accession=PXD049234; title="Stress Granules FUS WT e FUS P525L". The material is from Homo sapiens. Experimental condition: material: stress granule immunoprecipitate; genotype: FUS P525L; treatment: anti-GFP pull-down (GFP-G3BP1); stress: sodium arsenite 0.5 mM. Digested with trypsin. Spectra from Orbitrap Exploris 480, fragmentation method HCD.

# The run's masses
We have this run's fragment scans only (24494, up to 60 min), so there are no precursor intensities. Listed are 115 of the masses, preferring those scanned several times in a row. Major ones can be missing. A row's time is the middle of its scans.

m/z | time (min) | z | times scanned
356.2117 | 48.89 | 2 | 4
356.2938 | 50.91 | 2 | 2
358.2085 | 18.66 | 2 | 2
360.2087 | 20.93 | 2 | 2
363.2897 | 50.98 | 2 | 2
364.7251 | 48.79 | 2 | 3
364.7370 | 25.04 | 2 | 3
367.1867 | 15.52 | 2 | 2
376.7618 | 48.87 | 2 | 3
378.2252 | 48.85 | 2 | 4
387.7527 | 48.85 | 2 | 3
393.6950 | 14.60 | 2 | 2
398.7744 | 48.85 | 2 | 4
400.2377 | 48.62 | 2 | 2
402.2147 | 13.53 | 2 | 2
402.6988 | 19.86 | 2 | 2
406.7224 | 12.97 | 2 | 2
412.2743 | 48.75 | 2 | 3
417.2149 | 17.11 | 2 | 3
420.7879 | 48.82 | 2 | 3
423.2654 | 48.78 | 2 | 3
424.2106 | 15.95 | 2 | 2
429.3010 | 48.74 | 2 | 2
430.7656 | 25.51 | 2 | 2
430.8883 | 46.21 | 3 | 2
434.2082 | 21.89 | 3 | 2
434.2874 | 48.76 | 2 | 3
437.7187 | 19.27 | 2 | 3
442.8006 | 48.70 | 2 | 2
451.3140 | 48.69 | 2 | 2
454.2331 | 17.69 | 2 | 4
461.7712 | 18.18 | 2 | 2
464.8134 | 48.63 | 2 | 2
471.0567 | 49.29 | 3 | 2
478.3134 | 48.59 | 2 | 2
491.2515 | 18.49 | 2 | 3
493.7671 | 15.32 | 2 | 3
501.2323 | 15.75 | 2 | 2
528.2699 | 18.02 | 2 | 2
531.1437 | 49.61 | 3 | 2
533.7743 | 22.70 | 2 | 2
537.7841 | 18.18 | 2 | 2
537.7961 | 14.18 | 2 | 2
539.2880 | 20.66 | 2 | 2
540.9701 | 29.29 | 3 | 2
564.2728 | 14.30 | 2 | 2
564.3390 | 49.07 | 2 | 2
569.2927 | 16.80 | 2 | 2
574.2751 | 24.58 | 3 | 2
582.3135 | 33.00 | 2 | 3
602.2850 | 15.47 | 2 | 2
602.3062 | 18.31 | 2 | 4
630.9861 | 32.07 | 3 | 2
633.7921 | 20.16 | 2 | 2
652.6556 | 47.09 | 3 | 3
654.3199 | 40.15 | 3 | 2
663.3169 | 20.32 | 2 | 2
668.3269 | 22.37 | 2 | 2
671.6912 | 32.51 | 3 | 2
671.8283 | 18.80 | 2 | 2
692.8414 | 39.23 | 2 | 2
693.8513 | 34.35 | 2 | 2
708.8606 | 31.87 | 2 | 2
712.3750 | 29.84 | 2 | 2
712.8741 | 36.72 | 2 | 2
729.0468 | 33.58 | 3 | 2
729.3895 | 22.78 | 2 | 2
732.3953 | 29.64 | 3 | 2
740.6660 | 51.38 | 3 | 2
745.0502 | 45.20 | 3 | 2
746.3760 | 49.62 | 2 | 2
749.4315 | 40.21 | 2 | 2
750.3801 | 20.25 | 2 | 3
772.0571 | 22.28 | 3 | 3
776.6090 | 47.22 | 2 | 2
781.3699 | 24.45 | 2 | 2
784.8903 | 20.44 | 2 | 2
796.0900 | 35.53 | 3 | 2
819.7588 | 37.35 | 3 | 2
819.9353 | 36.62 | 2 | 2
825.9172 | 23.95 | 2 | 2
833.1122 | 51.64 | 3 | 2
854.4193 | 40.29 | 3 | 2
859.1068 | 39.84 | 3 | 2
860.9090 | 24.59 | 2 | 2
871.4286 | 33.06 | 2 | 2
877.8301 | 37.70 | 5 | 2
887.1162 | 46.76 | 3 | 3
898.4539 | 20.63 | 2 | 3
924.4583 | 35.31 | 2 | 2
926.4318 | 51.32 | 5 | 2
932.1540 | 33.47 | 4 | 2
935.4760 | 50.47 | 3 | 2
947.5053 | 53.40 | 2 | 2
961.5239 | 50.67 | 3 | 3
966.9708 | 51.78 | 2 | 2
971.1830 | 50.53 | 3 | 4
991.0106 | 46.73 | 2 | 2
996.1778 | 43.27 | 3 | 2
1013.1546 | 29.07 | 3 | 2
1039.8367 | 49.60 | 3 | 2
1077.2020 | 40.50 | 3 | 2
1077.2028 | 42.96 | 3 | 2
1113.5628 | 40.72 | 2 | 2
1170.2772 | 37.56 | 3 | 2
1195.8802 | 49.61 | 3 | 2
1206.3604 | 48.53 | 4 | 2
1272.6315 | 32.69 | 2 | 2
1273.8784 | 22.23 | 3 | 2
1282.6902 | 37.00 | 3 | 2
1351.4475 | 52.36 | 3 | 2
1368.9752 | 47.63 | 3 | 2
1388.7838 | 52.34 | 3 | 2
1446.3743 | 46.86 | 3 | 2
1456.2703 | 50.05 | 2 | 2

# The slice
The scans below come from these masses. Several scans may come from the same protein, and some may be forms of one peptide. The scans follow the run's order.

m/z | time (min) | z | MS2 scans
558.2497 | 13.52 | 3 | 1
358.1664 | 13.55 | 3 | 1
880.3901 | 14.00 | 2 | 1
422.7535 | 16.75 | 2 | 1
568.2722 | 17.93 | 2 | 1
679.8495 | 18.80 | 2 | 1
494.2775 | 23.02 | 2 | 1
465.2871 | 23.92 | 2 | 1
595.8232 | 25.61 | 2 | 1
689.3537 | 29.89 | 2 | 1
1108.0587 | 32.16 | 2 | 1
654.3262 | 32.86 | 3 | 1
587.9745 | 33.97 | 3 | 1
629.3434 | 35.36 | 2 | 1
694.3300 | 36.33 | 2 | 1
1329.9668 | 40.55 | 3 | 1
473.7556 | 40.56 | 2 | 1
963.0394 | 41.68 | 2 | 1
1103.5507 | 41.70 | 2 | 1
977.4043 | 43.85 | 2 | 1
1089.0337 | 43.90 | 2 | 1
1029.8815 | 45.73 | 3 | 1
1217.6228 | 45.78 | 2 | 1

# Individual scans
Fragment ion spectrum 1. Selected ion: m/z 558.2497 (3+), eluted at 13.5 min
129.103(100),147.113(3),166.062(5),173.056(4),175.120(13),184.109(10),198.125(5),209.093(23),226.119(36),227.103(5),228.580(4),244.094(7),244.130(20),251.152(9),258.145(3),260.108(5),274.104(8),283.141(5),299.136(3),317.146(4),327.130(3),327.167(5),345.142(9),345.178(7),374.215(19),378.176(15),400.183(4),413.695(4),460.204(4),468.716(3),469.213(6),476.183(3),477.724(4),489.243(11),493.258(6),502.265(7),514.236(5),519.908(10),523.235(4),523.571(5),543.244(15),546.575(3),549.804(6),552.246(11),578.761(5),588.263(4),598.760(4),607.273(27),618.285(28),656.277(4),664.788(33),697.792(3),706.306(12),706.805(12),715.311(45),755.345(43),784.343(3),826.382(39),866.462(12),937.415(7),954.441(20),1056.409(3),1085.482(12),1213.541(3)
Interpreted peaks: 175.120 (y1); 374.215 (y3); 489.243 (y4); 618.285 (y5); 755.345 (y6); 378.176 (y6++); 826.382 (y7); 413.695 (y7++); 954.441 (y8); 477.724 (y8++); 1085.482 (y9); 543.244 (y9++); 578.761 (y10++); 1213.541 (y11); 607.273 (y11++); 664.788 (y12++); 715.311 (y13++); 519.908 (y14+++); 244.130 (b2); 345.178 (b3); 460.204 (b4); 588.263 (b6); 937.415 (y8-NH3); 468.716 (y8-H2O++); 469.213 (y8-NH3++); 598.760 (y11-NH3++); 656.277 (y12-NH3++); 706.306 (y13-H2O++); 706.805 (y13-NH3++); 226.119 (b2-H2O); 227.103 (b2-NH3); 327.167 (b3-H2O); 552.246 (precursor-H2O+++); 173.056 (DG internal); 244.094 (DGA internal); 260.108 (MQ internal); 274.104 (TDG internal); 345.142 (TDGA internal)
Top candidate: DKTDGAMQAHEDAQR (confidence 0.99)

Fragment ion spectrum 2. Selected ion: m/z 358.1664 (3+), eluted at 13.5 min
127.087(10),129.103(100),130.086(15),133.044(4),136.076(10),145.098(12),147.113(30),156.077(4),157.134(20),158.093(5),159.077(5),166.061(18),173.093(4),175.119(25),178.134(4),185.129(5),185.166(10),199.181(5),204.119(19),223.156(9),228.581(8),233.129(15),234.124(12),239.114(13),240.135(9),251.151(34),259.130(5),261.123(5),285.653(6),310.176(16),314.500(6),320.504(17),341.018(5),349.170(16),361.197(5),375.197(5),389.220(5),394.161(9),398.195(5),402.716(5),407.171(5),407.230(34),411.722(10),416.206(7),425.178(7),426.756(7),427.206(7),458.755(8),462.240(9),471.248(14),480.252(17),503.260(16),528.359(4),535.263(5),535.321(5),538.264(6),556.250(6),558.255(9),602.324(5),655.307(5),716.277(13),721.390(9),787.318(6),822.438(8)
Interpreted peaks: 175.119 (y1); 427.206 (y3); 556.250 (y4); 716.277 (y5); 787.318 (y6); 394.161 (y6++); 185.129 (b2); 158.093 (y1-NH3); 157.134 (a2); 133.044 (imm C(cam))
Top candidate: ALTAC(+57.02)EHDR (confidence 0.90)

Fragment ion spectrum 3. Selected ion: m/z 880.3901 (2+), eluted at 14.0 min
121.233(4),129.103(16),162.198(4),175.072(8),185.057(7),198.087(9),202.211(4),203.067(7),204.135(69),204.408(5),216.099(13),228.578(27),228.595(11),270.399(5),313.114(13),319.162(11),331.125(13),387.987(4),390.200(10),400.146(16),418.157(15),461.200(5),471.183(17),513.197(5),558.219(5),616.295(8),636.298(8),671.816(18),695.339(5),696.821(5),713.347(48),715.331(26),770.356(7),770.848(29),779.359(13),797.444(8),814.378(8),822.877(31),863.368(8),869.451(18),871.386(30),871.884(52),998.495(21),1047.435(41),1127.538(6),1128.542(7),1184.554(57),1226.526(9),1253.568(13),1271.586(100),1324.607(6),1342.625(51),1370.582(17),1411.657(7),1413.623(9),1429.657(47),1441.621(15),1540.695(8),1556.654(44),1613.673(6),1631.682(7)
Interpreted peaks: 204.135 (y2); 319.162 (y3); 390.200 (y4); 616.295 (y6); 713.347 (y7); 869.451 (y8); 998.495 (y9); 1127.538 (y10); 1184.554 (y11); 1271.586 (y12); 636.298 (y12++); 1342.625 (y13); 671.816 (y13++); 1429.657 (y14); 715.331 (y14++); 779.359 (y15++); 822.877 (y16++); 203.067 (b2); 331.125 (b3); 418.157 (b4); 1047.435 (b10); 1370.582 (b13); 1441.621 (b14); 1556.654 (b15); 1613.673 (b16); 129.103 (y1-H2O); 695.339 (y7-H2O); 1253.568 (y12-H2O); 1324.607 (y13-H2O); 1411.657 (y14-H2O); 1540.695 (y15-NH3); 770.356 (y15-H2O++); 770.848 (y15-NH3++); 185.057 (b2-H2O); 313.114 (b3-H2O); 400.146 (b4-H2O); 471.183 (b5-H2O); 558.219 (b6-H2O); 175.072 (a2); 1413.623 (a14); 871.386 (precursor-H2O++); 871.884 (precursor-NH3++); 198.087 (SQ-H2O internal); 216.099 (SQ internal); 1128.542 (y10 isotope)
Top candidate: DSQSASGEERPPEADGK (confidence 0.99)

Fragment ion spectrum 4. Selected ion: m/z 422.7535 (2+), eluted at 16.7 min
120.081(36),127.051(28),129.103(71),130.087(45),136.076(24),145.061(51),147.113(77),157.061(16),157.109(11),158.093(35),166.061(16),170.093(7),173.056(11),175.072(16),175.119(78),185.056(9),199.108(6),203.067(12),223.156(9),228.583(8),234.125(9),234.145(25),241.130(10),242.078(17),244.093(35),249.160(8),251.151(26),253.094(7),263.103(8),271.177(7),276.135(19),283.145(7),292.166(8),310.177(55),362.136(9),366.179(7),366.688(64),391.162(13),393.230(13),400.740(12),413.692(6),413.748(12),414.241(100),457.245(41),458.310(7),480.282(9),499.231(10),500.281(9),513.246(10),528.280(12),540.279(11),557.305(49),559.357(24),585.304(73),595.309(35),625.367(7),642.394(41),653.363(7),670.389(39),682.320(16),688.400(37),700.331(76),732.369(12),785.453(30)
Interpreted peaks: 175.119 (y1); 458.310 (y4); 559.357 (y5); 688.400 (y6); 500.281 (b4); 557.305 (b5); 670.389 (b6); 157.109 (y1-H2O); 158.093 (y1-NH3); 271.177 (y2-NH3); 540.279 (b5-NH3); 653.363 (b6-NH3); 642.394 (a6); 413.748 (precursor-H2O++); 414.241 (precursor-NH3++)
Top candidate: RETLGLR (confidence 0.99)

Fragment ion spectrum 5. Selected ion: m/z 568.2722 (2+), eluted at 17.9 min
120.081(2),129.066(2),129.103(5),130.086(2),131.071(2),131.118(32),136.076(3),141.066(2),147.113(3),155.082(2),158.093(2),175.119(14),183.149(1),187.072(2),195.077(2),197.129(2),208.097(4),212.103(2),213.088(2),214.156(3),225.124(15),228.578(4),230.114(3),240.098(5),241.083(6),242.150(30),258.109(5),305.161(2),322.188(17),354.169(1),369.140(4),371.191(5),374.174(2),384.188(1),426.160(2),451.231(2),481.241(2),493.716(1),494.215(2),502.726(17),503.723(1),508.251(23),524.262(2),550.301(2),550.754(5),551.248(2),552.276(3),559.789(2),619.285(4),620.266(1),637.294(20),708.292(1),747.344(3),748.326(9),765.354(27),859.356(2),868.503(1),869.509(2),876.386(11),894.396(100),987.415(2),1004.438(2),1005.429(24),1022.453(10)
Interpreted peaks: 175.119 (y1); 322.188 (y2); 451.231 (y3); 508.251 (y4); 637.294 (y5); 765.354 (y6); 894.396 (y7); 1022.453 (y8); 242.150 (b2); 371.191 (b3); 158.093 (y1-NH3); 305.161 (y2-NH3); 619.285 (y5-H2O); 620.266 (y5-NH3); 747.344 (y6-H2O); 748.326 (y6-NH3); 374.174 (y6-H2O++); 876.386 (y7-H2O); 1004.438 (y8-H2O); 1005.429 (y8-NH3); 502.726 (y8-H2O++); 225.124 (b2-NH3); 354.169 (b3-NH3); 481.241 (b4-H2O); 214.156 (a2); 187.072 (EG internal); 230.114 (QE-CO internal); 240.098 (QE-H2O internal); 258.109 (QE internal); 120.081 (imm F)
Top candidate: LQEQEGEFR (confidence 0.99)

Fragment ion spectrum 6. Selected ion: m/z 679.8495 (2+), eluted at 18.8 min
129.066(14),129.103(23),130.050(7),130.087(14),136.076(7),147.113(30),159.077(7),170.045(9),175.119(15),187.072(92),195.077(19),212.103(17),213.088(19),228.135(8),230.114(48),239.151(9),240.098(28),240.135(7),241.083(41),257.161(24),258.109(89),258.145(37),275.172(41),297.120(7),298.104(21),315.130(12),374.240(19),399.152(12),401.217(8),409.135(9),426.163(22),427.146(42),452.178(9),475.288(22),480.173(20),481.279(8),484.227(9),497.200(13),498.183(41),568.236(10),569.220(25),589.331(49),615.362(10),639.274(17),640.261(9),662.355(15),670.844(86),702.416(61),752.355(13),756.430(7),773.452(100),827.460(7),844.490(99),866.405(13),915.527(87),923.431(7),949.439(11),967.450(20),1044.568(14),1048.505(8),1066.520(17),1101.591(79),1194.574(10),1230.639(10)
Interpreted peaks: 147.113 (y1); 275.172 (y2); 374.240 (y3); 475.288 (y4); 589.331 (y5); 702.416 (y6); 773.452 (y7); 844.490 (y8); 915.527 (y9); 1044.568 (y10); 1101.591 (y11); 1230.639 (y12); 258.109 (b2); 315.130 (b3); 129.103 (y1-H2O); 130.087 (y1-NH3); 257.161 (y2-H2O); 258.145 (y2-NH3); 756.430 (y7-NH3); 827.460 (y8-NH3); 240.098 (b2-H2O); 241.083 (b2-NH3); 297.120 (b3-H2O); 298.104 (b3-NH3); 426.163 (b4-H2O); 427.146 (b4-NH3); 497.200 (b5-H2O); 498.183 (b5-NH3); 568.236 (b6-H2O); 569.220 (b6-NH3); 639.274 (b7-H2O); 640.261 (b7-NH3); 752.355 (b8-H2O); 866.405 (b9-H2O); 967.450 (b10-H2O); 1066.520 (b11-H2O); 1194.574 (b12-H2O); 230.114 (a2); 670.844 (precursor-H2O++); 159.077 (EG-CO internal); 187.072 (EG internal); 228.135 (LN internal)
Top candidate: QEGEAAALNTVQK (confidence 0.99)

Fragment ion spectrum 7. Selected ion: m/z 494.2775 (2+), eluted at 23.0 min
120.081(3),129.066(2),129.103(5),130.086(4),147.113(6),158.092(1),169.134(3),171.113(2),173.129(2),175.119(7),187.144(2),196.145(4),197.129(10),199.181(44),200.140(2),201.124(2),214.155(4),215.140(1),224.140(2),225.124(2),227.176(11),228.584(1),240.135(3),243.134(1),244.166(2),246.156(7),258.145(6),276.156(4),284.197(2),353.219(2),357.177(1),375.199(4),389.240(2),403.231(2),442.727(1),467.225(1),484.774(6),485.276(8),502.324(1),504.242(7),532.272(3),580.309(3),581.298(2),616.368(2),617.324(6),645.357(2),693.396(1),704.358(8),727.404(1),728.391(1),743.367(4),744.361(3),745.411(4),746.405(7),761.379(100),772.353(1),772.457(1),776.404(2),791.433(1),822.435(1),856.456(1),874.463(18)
Interpreted peaks: 175.119 (y1); 246.156 (y2); 375.199 (y3); 504.242 (y4); 617.324 (y5); 704.358 (y6); 761.379 (y7); 874.463 (y8); 227.176 (b2); 284.197 (b3); 158.092 (y1-NH3); 743.367 (y7-H2O); 856.456 (y8-H2O); 353.219 (b4-H2O); 199.181 (a2); 485.276 (precursor-H2O++); 171.113 (LG internal); 173.129 (SL-CO internal); 201.124 (SL internal); 215.140 (LE-CO internal); 225.124 (LE-H2O internal); 240.135 (LGS-H2O internal); 243.134 (LE internal); 258.145 (LGS internal)
Top candidate: LLGSLEEAR (confidence 0.99)

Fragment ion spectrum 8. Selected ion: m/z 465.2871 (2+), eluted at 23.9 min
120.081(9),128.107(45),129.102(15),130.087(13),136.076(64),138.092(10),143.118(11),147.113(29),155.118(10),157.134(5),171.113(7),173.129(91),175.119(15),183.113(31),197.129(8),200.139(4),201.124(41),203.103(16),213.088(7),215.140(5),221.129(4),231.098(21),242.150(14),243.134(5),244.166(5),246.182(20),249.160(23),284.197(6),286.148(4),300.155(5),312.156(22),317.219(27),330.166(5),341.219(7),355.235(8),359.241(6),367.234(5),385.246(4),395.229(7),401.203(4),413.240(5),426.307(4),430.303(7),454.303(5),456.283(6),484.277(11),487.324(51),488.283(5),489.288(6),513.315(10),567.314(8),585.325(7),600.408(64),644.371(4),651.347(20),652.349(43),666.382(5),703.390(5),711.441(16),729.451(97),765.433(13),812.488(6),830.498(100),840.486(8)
Interpreted peaks: 147.113 (y1); 246.182 (y2); 317.219 (y3); 430.303 (y4); 487.324 (y5); 244.166 (y5++); 600.408 (y6); 729.451 (y7); 830.498 (y8); 201.124 (b2); 330.166 (b3); 129.102 (y1-H2O); 130.087 (y1-NH3); 711.441 (y7-H2O); 812.488 (y8-H2O); 183.113 (b2-H2O); 312.156 (b3-H2O); 666.382 (b7-H2O); 173.129 (a2); 456.283 (precursor-H2O++); 143.118 (LG-CO internal); 171.113 (LG internal); 203.103 (TE-CO internal); 213.088 (TE-H2O internal); 215.140 (EL-CO internal); 231.098 (TE internal); 242.150 (GLA internal); 243.134 (EL internal); 284.197 (LGL internal); 300.155 (ELG internal); 341.219 (GLAV internal); 355.235 (LGLA internal); 401.203 (TELG internal); 413.240 (ELGL internal)
Top candidate: VTELGLAVK (confidence 0.99)

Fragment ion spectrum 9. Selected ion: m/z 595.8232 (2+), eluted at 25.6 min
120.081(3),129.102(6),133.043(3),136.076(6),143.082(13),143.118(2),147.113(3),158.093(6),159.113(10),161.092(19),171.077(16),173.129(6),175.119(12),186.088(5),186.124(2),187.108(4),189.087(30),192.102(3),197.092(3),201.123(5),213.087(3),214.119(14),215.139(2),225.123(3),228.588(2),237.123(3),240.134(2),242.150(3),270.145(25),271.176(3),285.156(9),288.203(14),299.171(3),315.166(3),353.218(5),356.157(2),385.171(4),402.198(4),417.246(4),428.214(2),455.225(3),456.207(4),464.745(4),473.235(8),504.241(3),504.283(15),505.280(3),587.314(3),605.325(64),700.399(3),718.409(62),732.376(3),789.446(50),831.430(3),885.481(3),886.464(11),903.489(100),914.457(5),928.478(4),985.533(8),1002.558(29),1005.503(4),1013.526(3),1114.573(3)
Interpreted peaks: 175.119 (y1); 288.203 (y2); 417.246 (y3); 605.325 (y5); 718.409 (y6); 789.446 (y7); 903.489 (y8); 1002.558 (y9); 189.087 (b2); 402.198 (b4); 473.235 (b5); 158.093 (y1-NH3); 271.176 (y2-NH3); 700.399 (y6-H2O); 885.481 (y8-H2O); 886.464 (y8-NH3); 985.533 (y9-NH3); 171.077 (b2-H2O); 270.145 (b3-H2O); 385.171 (b4-NH3); 455.225 (b5-H2O); 456.207 (b5-NH3); 161.092 (a2); 587.314 (precursor-NH3++); 173.129 (TV-CO internal); 186.088 (NA internal); 186.124 (VN-CO internal); 201.123 (TV internal); 214.119 (VN internal); 215.139 (LT internal); 285.156 (VNA internal); 299.171 (NAL internal); 315.166 (TVN internal)
Top candidate: STVNALTSELR (confidence 0.99)

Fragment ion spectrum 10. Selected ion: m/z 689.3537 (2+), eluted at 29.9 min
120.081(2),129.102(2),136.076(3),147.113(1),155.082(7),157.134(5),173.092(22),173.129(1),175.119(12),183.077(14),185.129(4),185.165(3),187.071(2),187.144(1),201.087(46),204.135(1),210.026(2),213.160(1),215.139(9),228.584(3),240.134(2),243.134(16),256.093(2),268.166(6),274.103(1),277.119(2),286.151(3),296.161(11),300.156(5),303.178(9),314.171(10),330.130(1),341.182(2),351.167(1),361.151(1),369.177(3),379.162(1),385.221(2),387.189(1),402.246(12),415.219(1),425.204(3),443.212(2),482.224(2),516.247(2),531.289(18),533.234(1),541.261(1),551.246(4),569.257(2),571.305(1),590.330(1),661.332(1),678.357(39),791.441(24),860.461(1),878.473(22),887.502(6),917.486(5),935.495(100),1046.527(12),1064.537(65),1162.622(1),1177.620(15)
Interpreted peaks: 175.119 (y1); 303.178 (y2); 402.246 (y3); 531.289 (y4); 678.357 (y5); 791.441 (y6); 878.473 (y7); 935.495 (y8); 1064.537 (y9); 1177.620 (y10); 201.087 (b2); 314.171 (b3); 443.212 (b4); 286.151 (y2-NH3); 385.221 (y3-NH3); 661.332 (y5-NH3); 860.461 (y7-H2O); 917.486 (y8-H2O); 1046.527 (y9-H2O); 183.077 (b2-H2O); 296.161 (b3-H2O); 425.204 (b4-H2O); 482.224 (b5-H2O); 569.257 (b6-H2O); 173.092 (a2); 415.219 (a4); 157.134 (AL-CO internal); 185.129 (AL internal); 187.071 (EG internal); 215.139 (LE-CO internal); 243.134 (LE internal); 256.093 (EGS-H2O internal); 274.103 (EGS internal); 277.119 (FE internal); 300.156 (LEG internal); 387.189 (LEGS internal); 120.081 (imm F)
Top candidate: EALEGSLFEVQR (confidence 0.99)

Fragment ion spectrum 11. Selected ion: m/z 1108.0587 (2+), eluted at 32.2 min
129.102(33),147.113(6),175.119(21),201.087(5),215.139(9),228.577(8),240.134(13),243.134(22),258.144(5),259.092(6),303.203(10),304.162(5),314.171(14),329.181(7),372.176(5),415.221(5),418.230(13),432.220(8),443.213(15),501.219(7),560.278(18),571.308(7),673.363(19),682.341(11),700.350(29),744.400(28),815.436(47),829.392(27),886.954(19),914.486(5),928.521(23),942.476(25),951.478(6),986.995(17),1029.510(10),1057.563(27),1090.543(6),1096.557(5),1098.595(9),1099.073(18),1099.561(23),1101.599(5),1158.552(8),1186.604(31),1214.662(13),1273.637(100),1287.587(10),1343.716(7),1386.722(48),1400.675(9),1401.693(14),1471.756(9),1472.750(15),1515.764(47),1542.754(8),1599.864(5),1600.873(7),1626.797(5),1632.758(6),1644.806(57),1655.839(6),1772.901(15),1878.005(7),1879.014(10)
Interpreted peaks: 175.119 (y1); 304.162 (y2); 432.220 (y3); 560.278 (y4); 673.363 (y5); 744.400 (y6); 815.436 (y7); 928.521 (y8); 1057.563 (y9); 1186.604 (y10); 1273.637 (y11); 1386.722 (y12); 1515.764 (y13); 1644.806 (y14); 1772.901 (y15); 886.954 (y15++); 951.478 (y16++); 986.995 (y17++); 243.134 (b2); 314.171 (b3); 443.213 (b4); 571.308 (b5); 700.350 (b6); 829.392 (b7); 942.476 (b8); 1029.510 (b9); 1158.552 (b10); 1287.587 (b11); 1400.675 (b12); 1542.754 (b14); 1655.839 (b15); 1626.797 (y14-H2O); 682.341 (b6-H2O); 215.139 (a2); 415.221 (a4); 914.486 (a8); 201.087 (EA internal); 240.134 (EK-H2O internal); 258.144 (EK internal); 259.092 (EE internal); 329.181 (AEK internal); 372.176 (EEL internal)
Top candidate: LEAEKEELSEEIAALQQER (confidence 0.99)

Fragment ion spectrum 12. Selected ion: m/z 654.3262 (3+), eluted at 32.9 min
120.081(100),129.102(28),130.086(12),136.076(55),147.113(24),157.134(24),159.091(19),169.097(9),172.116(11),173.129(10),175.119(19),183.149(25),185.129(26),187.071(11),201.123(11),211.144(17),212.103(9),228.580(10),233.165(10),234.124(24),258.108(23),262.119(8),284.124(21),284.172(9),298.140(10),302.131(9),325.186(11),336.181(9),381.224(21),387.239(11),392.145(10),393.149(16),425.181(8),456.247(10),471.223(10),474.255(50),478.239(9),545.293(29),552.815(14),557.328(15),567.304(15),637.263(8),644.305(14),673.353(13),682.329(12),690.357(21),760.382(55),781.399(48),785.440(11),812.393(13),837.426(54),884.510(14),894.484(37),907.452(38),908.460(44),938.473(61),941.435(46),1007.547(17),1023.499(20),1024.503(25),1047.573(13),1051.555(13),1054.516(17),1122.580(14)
Interpreted peaks: 147.113 (y1); 474.255 (y4); 545.293 (y5); 673.353 (y6); 760.382 (y7); 907.452 (y8); 644.305 (b5); 812.393 (b7); 941.435 (b8); 471.223 (b8++); 1054.516 (b9); 129.102 (y1-H2O); 130.086 (y1-NH3); 456.247 (y4-H2O); 284.124 (DPA internal); 298.140 (PAE internal); 120.081 (imm F); 159.091 (imm W)
Top candidate: WDKVDPAELFSQAPTEK (confidence 0.99)

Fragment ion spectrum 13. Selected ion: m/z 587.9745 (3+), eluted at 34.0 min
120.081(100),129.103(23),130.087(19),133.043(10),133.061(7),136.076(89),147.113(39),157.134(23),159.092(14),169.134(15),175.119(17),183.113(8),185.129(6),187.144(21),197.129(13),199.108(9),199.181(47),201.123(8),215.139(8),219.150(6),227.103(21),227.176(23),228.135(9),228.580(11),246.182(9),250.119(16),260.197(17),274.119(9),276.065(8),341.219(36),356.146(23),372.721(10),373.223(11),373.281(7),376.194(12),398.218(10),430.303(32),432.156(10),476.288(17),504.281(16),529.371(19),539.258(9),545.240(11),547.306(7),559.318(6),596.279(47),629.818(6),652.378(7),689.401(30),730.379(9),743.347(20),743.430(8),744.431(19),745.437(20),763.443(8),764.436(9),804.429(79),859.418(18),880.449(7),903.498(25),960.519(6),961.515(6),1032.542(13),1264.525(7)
Interpreted peaks: 147.113 (y1); 260.197 (y2); 373.281 (y3); 187.144 (y3++); 430.303 (y4); 529.371 (y5); 689.401 (y6); 804.429 (y7); 903.498 (y8); 1032.542 (y9); 629.818 (y11++); 227.176 (b2); 341.219 (b3); 504.281 (b4); 730.379 (b6); 859.418 (b7); 129.103 (y1-H2O); 130.087 (y1-NH3); 199.181 (a2); 476.288 (a4); 199.108 (PE-CO internal); 227.103 (PE internal); 228.135 (LN internal); 276.065 (DC(+57.02) internal); 356.146 (PEE internal); 432.156 (DC(+57.02)VG internal); 133.043 (imm C(cam)); 136.076 (imm Y)
Top candidate: LLNYPEEVDC(+57.02)VGLIK (confidence 0.99)

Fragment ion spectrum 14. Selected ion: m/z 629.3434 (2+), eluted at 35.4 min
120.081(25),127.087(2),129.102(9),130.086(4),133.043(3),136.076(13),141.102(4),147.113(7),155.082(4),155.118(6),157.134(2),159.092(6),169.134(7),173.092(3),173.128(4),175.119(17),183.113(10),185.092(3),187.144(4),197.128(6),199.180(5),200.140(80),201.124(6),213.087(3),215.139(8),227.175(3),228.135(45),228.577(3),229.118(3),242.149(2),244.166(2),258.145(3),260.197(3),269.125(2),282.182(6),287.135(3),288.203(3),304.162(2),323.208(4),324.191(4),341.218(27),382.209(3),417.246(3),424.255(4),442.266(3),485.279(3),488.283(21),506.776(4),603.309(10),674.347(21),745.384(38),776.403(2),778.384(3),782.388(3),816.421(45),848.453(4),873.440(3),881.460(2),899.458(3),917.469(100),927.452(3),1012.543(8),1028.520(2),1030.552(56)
Interpreted peaks: 175.119 (y1); 304.162 (y2); 417.246 (y3); 488.283 (y4); 603.309 (y5); 674.347 (y6); 745.384 (y7); 816.421 (y8); 917.469 (y9); 1030.552 (y10); 228.135 (b2); 341.218 (b3); 442.266 (b4); 287.135 (y2-NH3); 899.458 (y9-H2O); 1012.543 (y10-H2O); 506.776 (y10-H2O++); 323.208 (b3-H2O); 324.191 (b3-NH3); 424.255 (b4-H2O); 200.140 (a2); 155.082 (TA-H2O internal); 173.092 (TA internal); 187.144 (LT-CO internal); 197.128 (LT-H2O internal); 199.180 (LL-CO internal); 215.139 (LT internal); 227.175 (LL internal)
Top candidate: NLLTAAADAIER (confidence 0.99)

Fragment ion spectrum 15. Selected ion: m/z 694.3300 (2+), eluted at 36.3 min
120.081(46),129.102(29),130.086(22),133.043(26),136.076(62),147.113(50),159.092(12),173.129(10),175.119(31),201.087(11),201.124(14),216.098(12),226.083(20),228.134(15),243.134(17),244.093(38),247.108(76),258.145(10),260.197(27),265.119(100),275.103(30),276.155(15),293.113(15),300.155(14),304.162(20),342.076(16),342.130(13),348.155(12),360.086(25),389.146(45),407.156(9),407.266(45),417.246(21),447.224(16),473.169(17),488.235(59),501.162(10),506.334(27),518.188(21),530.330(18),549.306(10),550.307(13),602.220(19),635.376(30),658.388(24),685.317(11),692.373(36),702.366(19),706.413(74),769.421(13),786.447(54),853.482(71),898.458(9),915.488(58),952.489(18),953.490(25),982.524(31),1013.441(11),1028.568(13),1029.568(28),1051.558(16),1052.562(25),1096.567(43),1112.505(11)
Interpreted peaks: 175.119 (y1); 304.162 (y2); 417.246 (y3); 530.330 (y4); 658.388 (y5); 786.447 (y6); 915.488 (y7); 1028.568 (y8); 360.086 (b3); 473.169 (b4); 769.421 (y6-NH3); 898.458 (y7-NH3); 342.076 (b3-H2O)
Top candidate: C(+39.99)SELEQQLLER (confidence 0.70)

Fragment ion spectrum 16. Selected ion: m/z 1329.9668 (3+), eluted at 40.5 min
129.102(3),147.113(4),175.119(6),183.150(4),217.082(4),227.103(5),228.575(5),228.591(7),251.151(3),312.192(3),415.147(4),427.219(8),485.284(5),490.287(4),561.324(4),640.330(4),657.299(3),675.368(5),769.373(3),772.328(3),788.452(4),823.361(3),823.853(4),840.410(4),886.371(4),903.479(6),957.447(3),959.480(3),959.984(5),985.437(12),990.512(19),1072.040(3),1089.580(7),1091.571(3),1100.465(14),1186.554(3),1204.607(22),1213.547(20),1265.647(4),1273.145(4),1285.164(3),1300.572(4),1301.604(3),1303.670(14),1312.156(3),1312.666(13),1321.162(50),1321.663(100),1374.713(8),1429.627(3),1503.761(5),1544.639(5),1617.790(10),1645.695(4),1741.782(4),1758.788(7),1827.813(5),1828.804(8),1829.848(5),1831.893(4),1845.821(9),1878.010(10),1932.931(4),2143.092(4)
Interpreted peaks: 147.113 (y1); 490.287 (y4); 561.324 (y5); 675.368 (y6); 788.452 (y7); 903.479 (y8); 990.512 (y9); 1089.580 (y10); 1204.607 (y11); 1303.670 (y12); 1374.713 (y13); 1503.761 (y14); 1617.790 (y15); 1831.893 (y17); 1932.931 (y18); 2143.092 (y20); 1072.040 (y20++); 251.151 (b2); 657.299 (b5); 772.328 (b6); 886.371 (b7); 985.437 (b8); 1100.465 (b9); 1213.547 (b10); 1300.572 (b11); 1429.627 (b12); 1544.639 (b13); 1645.695 (b14); 823.361 (b14++); 1758.788 (b15); 1845.821 (b16); 129.102 (y1-H2O); 1827.813 (b16-H2O); 1828.804 (b16-NH3); 957.447 (a8); 217.082 (SE internal); 312.192 (PIT internal); 427.219 (PITD internal); 640.330 (PITDVN internal)
Top candidate: HLYNEDNVDISEDTLSPITDVNEAVDVSDLNATEIK (confidence 0.99)

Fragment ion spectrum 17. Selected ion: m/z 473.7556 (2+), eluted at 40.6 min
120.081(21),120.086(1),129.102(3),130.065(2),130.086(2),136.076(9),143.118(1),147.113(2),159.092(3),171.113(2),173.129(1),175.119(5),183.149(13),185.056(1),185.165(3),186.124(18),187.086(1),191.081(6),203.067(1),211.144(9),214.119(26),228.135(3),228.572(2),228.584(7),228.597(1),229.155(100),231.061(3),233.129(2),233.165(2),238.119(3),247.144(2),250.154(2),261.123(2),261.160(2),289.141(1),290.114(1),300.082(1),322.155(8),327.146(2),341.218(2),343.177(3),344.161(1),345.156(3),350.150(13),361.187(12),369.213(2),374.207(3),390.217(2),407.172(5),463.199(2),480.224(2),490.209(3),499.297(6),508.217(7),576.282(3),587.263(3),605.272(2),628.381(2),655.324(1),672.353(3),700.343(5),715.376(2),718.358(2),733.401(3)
Interpreted peaks: 229.155 (y2); 350.150 (b2); 407.172 (b3); 508.217 (b4); 605.272 (b5); 718.358 (b6); 211.144 (y2-H2O); 490.209 (b4-H2O); 587.263 (b5-H2O); 700.343 (b6-H2O); 322.155 (a2); 480.224 (a4); 327.146 (WGT-H2O internal); 345.156 (WGT internal); 369.213 (GTPI internal); 136.076 (imm Y); 159.092 (imm W)
Top candidate: YWGTPIPL (confidence 0.95)

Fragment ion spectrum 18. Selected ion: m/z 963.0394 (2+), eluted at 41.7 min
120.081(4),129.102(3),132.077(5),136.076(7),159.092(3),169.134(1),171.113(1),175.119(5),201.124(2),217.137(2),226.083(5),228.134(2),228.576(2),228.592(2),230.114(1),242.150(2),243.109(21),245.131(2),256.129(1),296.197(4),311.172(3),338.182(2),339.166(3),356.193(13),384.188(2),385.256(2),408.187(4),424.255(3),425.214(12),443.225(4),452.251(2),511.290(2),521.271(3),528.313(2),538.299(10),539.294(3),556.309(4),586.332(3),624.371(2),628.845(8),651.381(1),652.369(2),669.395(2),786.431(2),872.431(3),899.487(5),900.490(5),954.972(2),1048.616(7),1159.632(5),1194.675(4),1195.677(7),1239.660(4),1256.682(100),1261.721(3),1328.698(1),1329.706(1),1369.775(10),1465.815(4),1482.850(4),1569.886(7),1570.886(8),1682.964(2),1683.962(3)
Interpreted peaks: 175.119 (y1); 385.256 (y3); 786.431 (y6); 1159.632 (y9); 1256.682 (y10); 628.845 (y10++); 1369.775 (y11); 1482.850 (y12); 1569.886 (y13); 1682.964 (y14); 243.109 (b2); 356.193 (b3); 443.225 (b4); 556.309 (b5); 669.395 (b6); 1239.660 (y10-NH3); 1465.815 (y12-NH3); 226.083 (b2-NH3); 338.182 (b3-H2O); 339.166 (b3-NH3); 425.214 (b4-H2O); 538.299 (b5-H2O); 651.381 (b6-H2O); 652.369 (b6-NH3); 528.313 (a5); 201.124 (LS internal); 242.150 (QL internal); 136.076 (imm Y); 1570.886 (y13 isotope); 1683.962 (y14 isotope)
Top candidate: NQLSLLPPYIC(+57.02)QLPLR (confidence 0.99)

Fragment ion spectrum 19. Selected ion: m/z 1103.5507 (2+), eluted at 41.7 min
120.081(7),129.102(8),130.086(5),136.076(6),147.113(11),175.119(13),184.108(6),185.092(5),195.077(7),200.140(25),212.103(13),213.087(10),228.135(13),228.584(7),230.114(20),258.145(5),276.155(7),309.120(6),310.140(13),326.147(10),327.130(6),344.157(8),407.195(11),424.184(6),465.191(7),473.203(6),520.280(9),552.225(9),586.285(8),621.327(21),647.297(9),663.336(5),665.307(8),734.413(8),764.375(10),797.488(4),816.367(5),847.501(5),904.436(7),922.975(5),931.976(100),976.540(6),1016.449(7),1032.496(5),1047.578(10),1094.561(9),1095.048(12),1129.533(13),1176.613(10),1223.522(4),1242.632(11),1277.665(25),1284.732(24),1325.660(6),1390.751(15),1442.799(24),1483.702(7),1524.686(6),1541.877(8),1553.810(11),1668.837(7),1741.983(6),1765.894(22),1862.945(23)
Interpreted peaks: 147.113 (y1); 276.155 (y2); 407.195 (y3); 520.280 (y4); 621.327 (y5); 734.413 (y6); 847.501 (y7); 976.540 (y8); 1047.578 (y9); 1176.613 (y10); 1277.665 (y11); 1390.751 (y12); 1553.810 (y13); 1668.837 (y14); 1765.894 (y15); 1862.945 (y16); 931.976 (y16++); 230.114 (b2); 344.157 (b3); 129.102 (y1-H2O); 130.086 (y1-NH3); 258.145 (y2-H2O); 922.975 (y16-H2O++); 212.103 (b2-H2O); 213.087 (b2-NH3); 326.147 (b3-H2O); 327.130 (b3-NH3); 424.184 (b4-NH3); 1095.048 (precursor-NH3++); 310.140 (PPD internal); 473.203 (PPDY internal); 586.285 (PPDYL internal); 136.076 (imm Y)
Top candidate: QTNPPDYLTEAELITLMEK (confidence 0.99)

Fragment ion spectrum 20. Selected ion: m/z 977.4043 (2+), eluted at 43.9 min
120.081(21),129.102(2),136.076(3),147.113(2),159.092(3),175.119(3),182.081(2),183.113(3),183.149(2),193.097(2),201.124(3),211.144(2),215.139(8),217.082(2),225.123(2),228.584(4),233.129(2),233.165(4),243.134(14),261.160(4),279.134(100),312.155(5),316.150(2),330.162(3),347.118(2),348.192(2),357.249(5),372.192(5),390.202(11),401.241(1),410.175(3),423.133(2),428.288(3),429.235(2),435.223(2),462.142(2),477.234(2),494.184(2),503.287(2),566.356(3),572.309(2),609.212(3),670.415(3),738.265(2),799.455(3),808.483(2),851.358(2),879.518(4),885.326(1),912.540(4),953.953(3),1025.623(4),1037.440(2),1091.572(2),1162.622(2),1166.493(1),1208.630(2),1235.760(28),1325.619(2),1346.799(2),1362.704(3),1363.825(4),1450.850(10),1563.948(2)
Interpreted peaks: 182.081 (y1); 279.134 (y2); 410.175 (y3); 201.124 (b2); 330.162 (b3); 429.235 (b4); 851.358 (b7); 1037.440 (b8); 183.113 (b2-H2O); 312.155 (b3-H2O); 1166.493 (b9-H2O); 401.241 (a4); 217.082 (SE internal); 316.150 (SEV internal); 347.118 (C(+57.02)W internal); 423.133 (FDC(+57.02) internal); 462.142 (DC(+57.02)W internal); 494.184 (C(+57.02)WF internal); 609.212 (FDC(+57.02)W internal); 120.081 (imm F); 136.076 (imm Y); 159.092 (imm W)
Top candidate: ISEVFDC(+57.02)WFESGSMPY (confidence 0.99)

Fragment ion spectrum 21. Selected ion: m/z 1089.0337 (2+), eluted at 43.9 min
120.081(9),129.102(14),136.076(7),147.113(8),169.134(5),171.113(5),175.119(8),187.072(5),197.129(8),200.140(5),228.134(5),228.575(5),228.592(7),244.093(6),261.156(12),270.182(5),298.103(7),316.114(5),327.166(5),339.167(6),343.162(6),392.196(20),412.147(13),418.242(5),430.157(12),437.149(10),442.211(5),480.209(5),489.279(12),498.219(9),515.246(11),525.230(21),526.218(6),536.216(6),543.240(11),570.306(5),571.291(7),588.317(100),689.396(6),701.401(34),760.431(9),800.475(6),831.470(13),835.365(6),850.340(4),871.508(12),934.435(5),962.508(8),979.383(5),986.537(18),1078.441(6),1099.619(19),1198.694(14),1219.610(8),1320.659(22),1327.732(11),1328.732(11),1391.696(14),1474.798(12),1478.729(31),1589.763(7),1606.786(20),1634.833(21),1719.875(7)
Interpreted peaks: 147.113 (y1); 261.156 (y2); 392.196 (y3); 588.317 (y5); 701.401 (y6); 800.475 (y7); 871.508 (y8); 986.537 (y9); 1099.619 (y10); 1198.694 (y11); 1327.732 (y12); 1474.798 (y13); 1634.833 (y14); 187.072 (b2); 316.114 (b3); 430.157 (b4); 543.240 (b5); 850.340 (b7); 979.383 (b8); 1589.763 (b14); 129.102 (y1-H2O); 571.291 (y5-NH3); 298.103 (b3-H2O); 412.147 (b4-H2O); 525.230 (b5-H2O); 526.218 (b5-NH3); 515.246 (a5); 169.134 (PV-CO internal); 197.129 (PV internal); 200.140 (NI-CO internal); 228.134 (NI internal); 244.093 (EN internal); 437.149 (C(+57.02)FE internal); 442.211 (PVMN internal); 536.216 (C(+57.02)FEV internal); 120.081 (imm F); 1328.732 (y12 isotope)
Top candidate: EGENIC(+57.02)FEVLDAVLPVMNK (confidence 0.99)
Likely interfering peptide: GLVSTLQSATEQMAATVAGSVR (2+), giving 171.113 (b2); 175.119 (y1); 270.182 (b3); 418.242 (y4); 489.279 (y5); 689.396 (y7); 760.431 (y8); 831.470 (y9); 962.508 (y10); 1219.610 (y12); 1320.659 (y13); 1391.696 (y14); 1478.729 (y15); 1606.786 (y16); 1719.875 (y17)

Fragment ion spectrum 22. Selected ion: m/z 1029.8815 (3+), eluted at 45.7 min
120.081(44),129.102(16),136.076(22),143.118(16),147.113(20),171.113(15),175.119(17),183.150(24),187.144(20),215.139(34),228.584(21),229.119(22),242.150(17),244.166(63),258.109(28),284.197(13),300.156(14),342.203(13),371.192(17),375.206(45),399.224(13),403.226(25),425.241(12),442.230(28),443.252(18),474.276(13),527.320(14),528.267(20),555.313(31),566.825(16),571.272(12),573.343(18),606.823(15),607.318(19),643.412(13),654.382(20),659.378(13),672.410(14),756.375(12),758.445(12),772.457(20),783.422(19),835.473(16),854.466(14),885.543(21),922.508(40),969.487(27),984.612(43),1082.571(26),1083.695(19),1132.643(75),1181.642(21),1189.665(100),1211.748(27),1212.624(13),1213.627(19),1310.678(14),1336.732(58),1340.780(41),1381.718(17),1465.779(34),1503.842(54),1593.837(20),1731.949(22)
Interpreted peaks: 147.113 (y1); 244.166 (y2); 375.206 (y3); 474.276 (y4); 573.343 (y5); 672.410 (y6); 835.473 (y7); 922.508 (y8); 1132.643 (y10); 566.825 (y10++); 1189.665 (y11); 1336.732 (y12); 1465.779 (y13); 1593.837 (y14); 171.113 (b2); 284.197 (b3); 399.224 (b4); 555.313 (b6); 654.382 (b7); 783.422 (b8); 854.466 (b9); 969.487 (b10); 1082.571 (b11); 1181.642 (b12); 1310.678 (b13); 1381.718 (b14); 129.102 (y1-H2O); 143.118 (a2); 527.320 (a6); 229.119 (ID internal); 242.150 (LQ internal); 258.109 (QE internal); 300.156 (VEA internal); 342.203 (LID internal); 371.192 (LQE internal); 442.230 (EALQ internal); 659.378 (PISYVV internal); 120.081 (imm F); 136.076 (imm Y)
Top candidate: GLIDGVVEADLVEALQEFGPISYVVVMPK (confidence 0.99)

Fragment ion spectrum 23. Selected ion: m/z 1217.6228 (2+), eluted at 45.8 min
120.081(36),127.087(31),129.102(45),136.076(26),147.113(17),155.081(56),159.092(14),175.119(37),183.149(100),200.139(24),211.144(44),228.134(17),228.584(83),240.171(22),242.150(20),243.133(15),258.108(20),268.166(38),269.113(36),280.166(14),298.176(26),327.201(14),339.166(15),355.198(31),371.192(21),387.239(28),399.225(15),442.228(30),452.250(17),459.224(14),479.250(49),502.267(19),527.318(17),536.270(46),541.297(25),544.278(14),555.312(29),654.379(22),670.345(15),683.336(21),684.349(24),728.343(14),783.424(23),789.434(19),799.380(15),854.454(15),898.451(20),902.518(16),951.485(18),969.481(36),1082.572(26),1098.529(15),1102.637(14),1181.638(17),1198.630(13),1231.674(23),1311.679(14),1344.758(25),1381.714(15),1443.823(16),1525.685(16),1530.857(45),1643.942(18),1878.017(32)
Compared with scan 22, this peptide measures about 653.39 Da lighter. The peaks in common include scan 22's b6, b7, b8, b9, b10, b11, b12 and b14. Moved by the same mass: that scan's y8 to 269.113 (y2 here), y10 to 479.250 (y4 here), y11 to 536.270 (y5 here), y12 to 683.336 (y6 here).
Interpreted peaks: 269.113 (y2); 479.250 (y4); 536.270 (y5); 683.336 (y6); 399.225 (b4); 555.312 (b6); 654.379 (b7); 783.424 (b8); 854.454 (b9); 969.481 (b10); 1082.572 (b11); 1181.638 (b12); 1381.714 (b14); 951.485 (b10-H2O); 527.318 (a6); 268.166 (GPI internal); 280.166 (PIS-H2O internal); 298.176 (PIS internal); 355.198 (GPIS internal); 371.192 (LQE internal); 442.228 (EALQ internal); 120.081 (imm F); 136.076 (imm Y)
Top candidate: GLIDGVVEADLVEALQEFGPISY (confidence 0.99)

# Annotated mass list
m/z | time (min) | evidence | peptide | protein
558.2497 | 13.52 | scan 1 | DKTDGAMQAHEDAQR | CROCC
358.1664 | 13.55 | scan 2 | ALTAC(+57.02)EHDR | CROCC
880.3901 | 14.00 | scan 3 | DSQSASGEERPPEADGK | PRRC2A
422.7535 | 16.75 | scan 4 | RETLGLR | CROCC
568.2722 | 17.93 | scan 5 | LQEQEGEFR | CROCC
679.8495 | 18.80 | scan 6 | QEGEAAALNTVQK | CROCC
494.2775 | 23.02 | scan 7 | LLGSLEEAR | CROCC
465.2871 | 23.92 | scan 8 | VTELGLAVK | CROCC
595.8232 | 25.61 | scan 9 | STVNALTSELR | CROCC
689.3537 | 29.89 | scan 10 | EALEGSLFEVQR | CROCC
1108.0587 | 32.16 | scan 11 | LEAEKEELSEEIAALQQER | CROCC
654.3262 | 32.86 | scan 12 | WDKVDPAELFSQAPTEK | TOP3B
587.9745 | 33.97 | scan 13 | LLNYPEEVDC(+57.02)VGLIK | CEP44
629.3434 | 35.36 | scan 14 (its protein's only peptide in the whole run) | NLLTAAADAIER | ABCD1 (rests on one peptide)
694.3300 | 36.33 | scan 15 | C(+39.99)SELEQQLLER (uncertain) | CROCC, if the peptide is right
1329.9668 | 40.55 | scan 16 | HLYNEDNVDISEDTLSPITDVNEAVDVSDLNATEIK | CEP44
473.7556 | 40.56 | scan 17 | YWGTPIPL | IARS1 (or a close relative)
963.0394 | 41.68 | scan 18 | NQLSLLPPYIC(+57.02)QLPLR | LRCH4
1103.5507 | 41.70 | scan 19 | QTNPPDYLTEAELITLMEK | TOP3B
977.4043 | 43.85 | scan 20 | ISEVFDC(+57.02)WFESGSMPY | IARS1
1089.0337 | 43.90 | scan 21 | EGENIC(+57.02)FEVLDAVLPVMNK | TOP3B
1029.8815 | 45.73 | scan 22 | GLIDGVVEADLVEALQEFGPISYVVVMPK | HNRNPL
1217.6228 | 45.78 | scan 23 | GLIDGVVEADLVEALQEFGPISY | HNRNPL

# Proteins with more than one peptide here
- Scans 1, 2, 4, 5, 6, 7, 8, 9, 10 and 11: 10 peptides of Rootletin (CROCC, Q5TZA2). These scans cover residues 399-407, 575-589, 907-918, 1031-1049, 1108-1118, 1322-1328, 1352-1360, 1366-1374, 1755-1763 and 1823-1835 of its 2017 residues. Scan 15 may belong here too.
- Scans 12, 19 and 21: 3 peptides of DNA topoisomerase 3-beta-1 (TOP3B, O95985). These scans cover residues 73-89, 121-139 and 487-505 of its 862 residues.
- Scans 13 and 16: 2 peptides of Centrosomal protein of 44 kDa (CEP44, Q9C0F1). These scans cover residues 19-33 and 177-212 of its 390 residues.
- Scans 17 and 20: 2 peptides of Isoleucine--tRNA ligase, cytoplasmic (IARS1, P41252). These scans cover residues 462-469 and 520-535 of its 1262 residues. 1 of the peptides could also come from a close relative.
- Scans 22 and 23: 2 peptides of Heterogeneous nuclear ribonucleoprotein L (HNRNPL, P14866). These scans cover residues 108-136 of its 589 residues.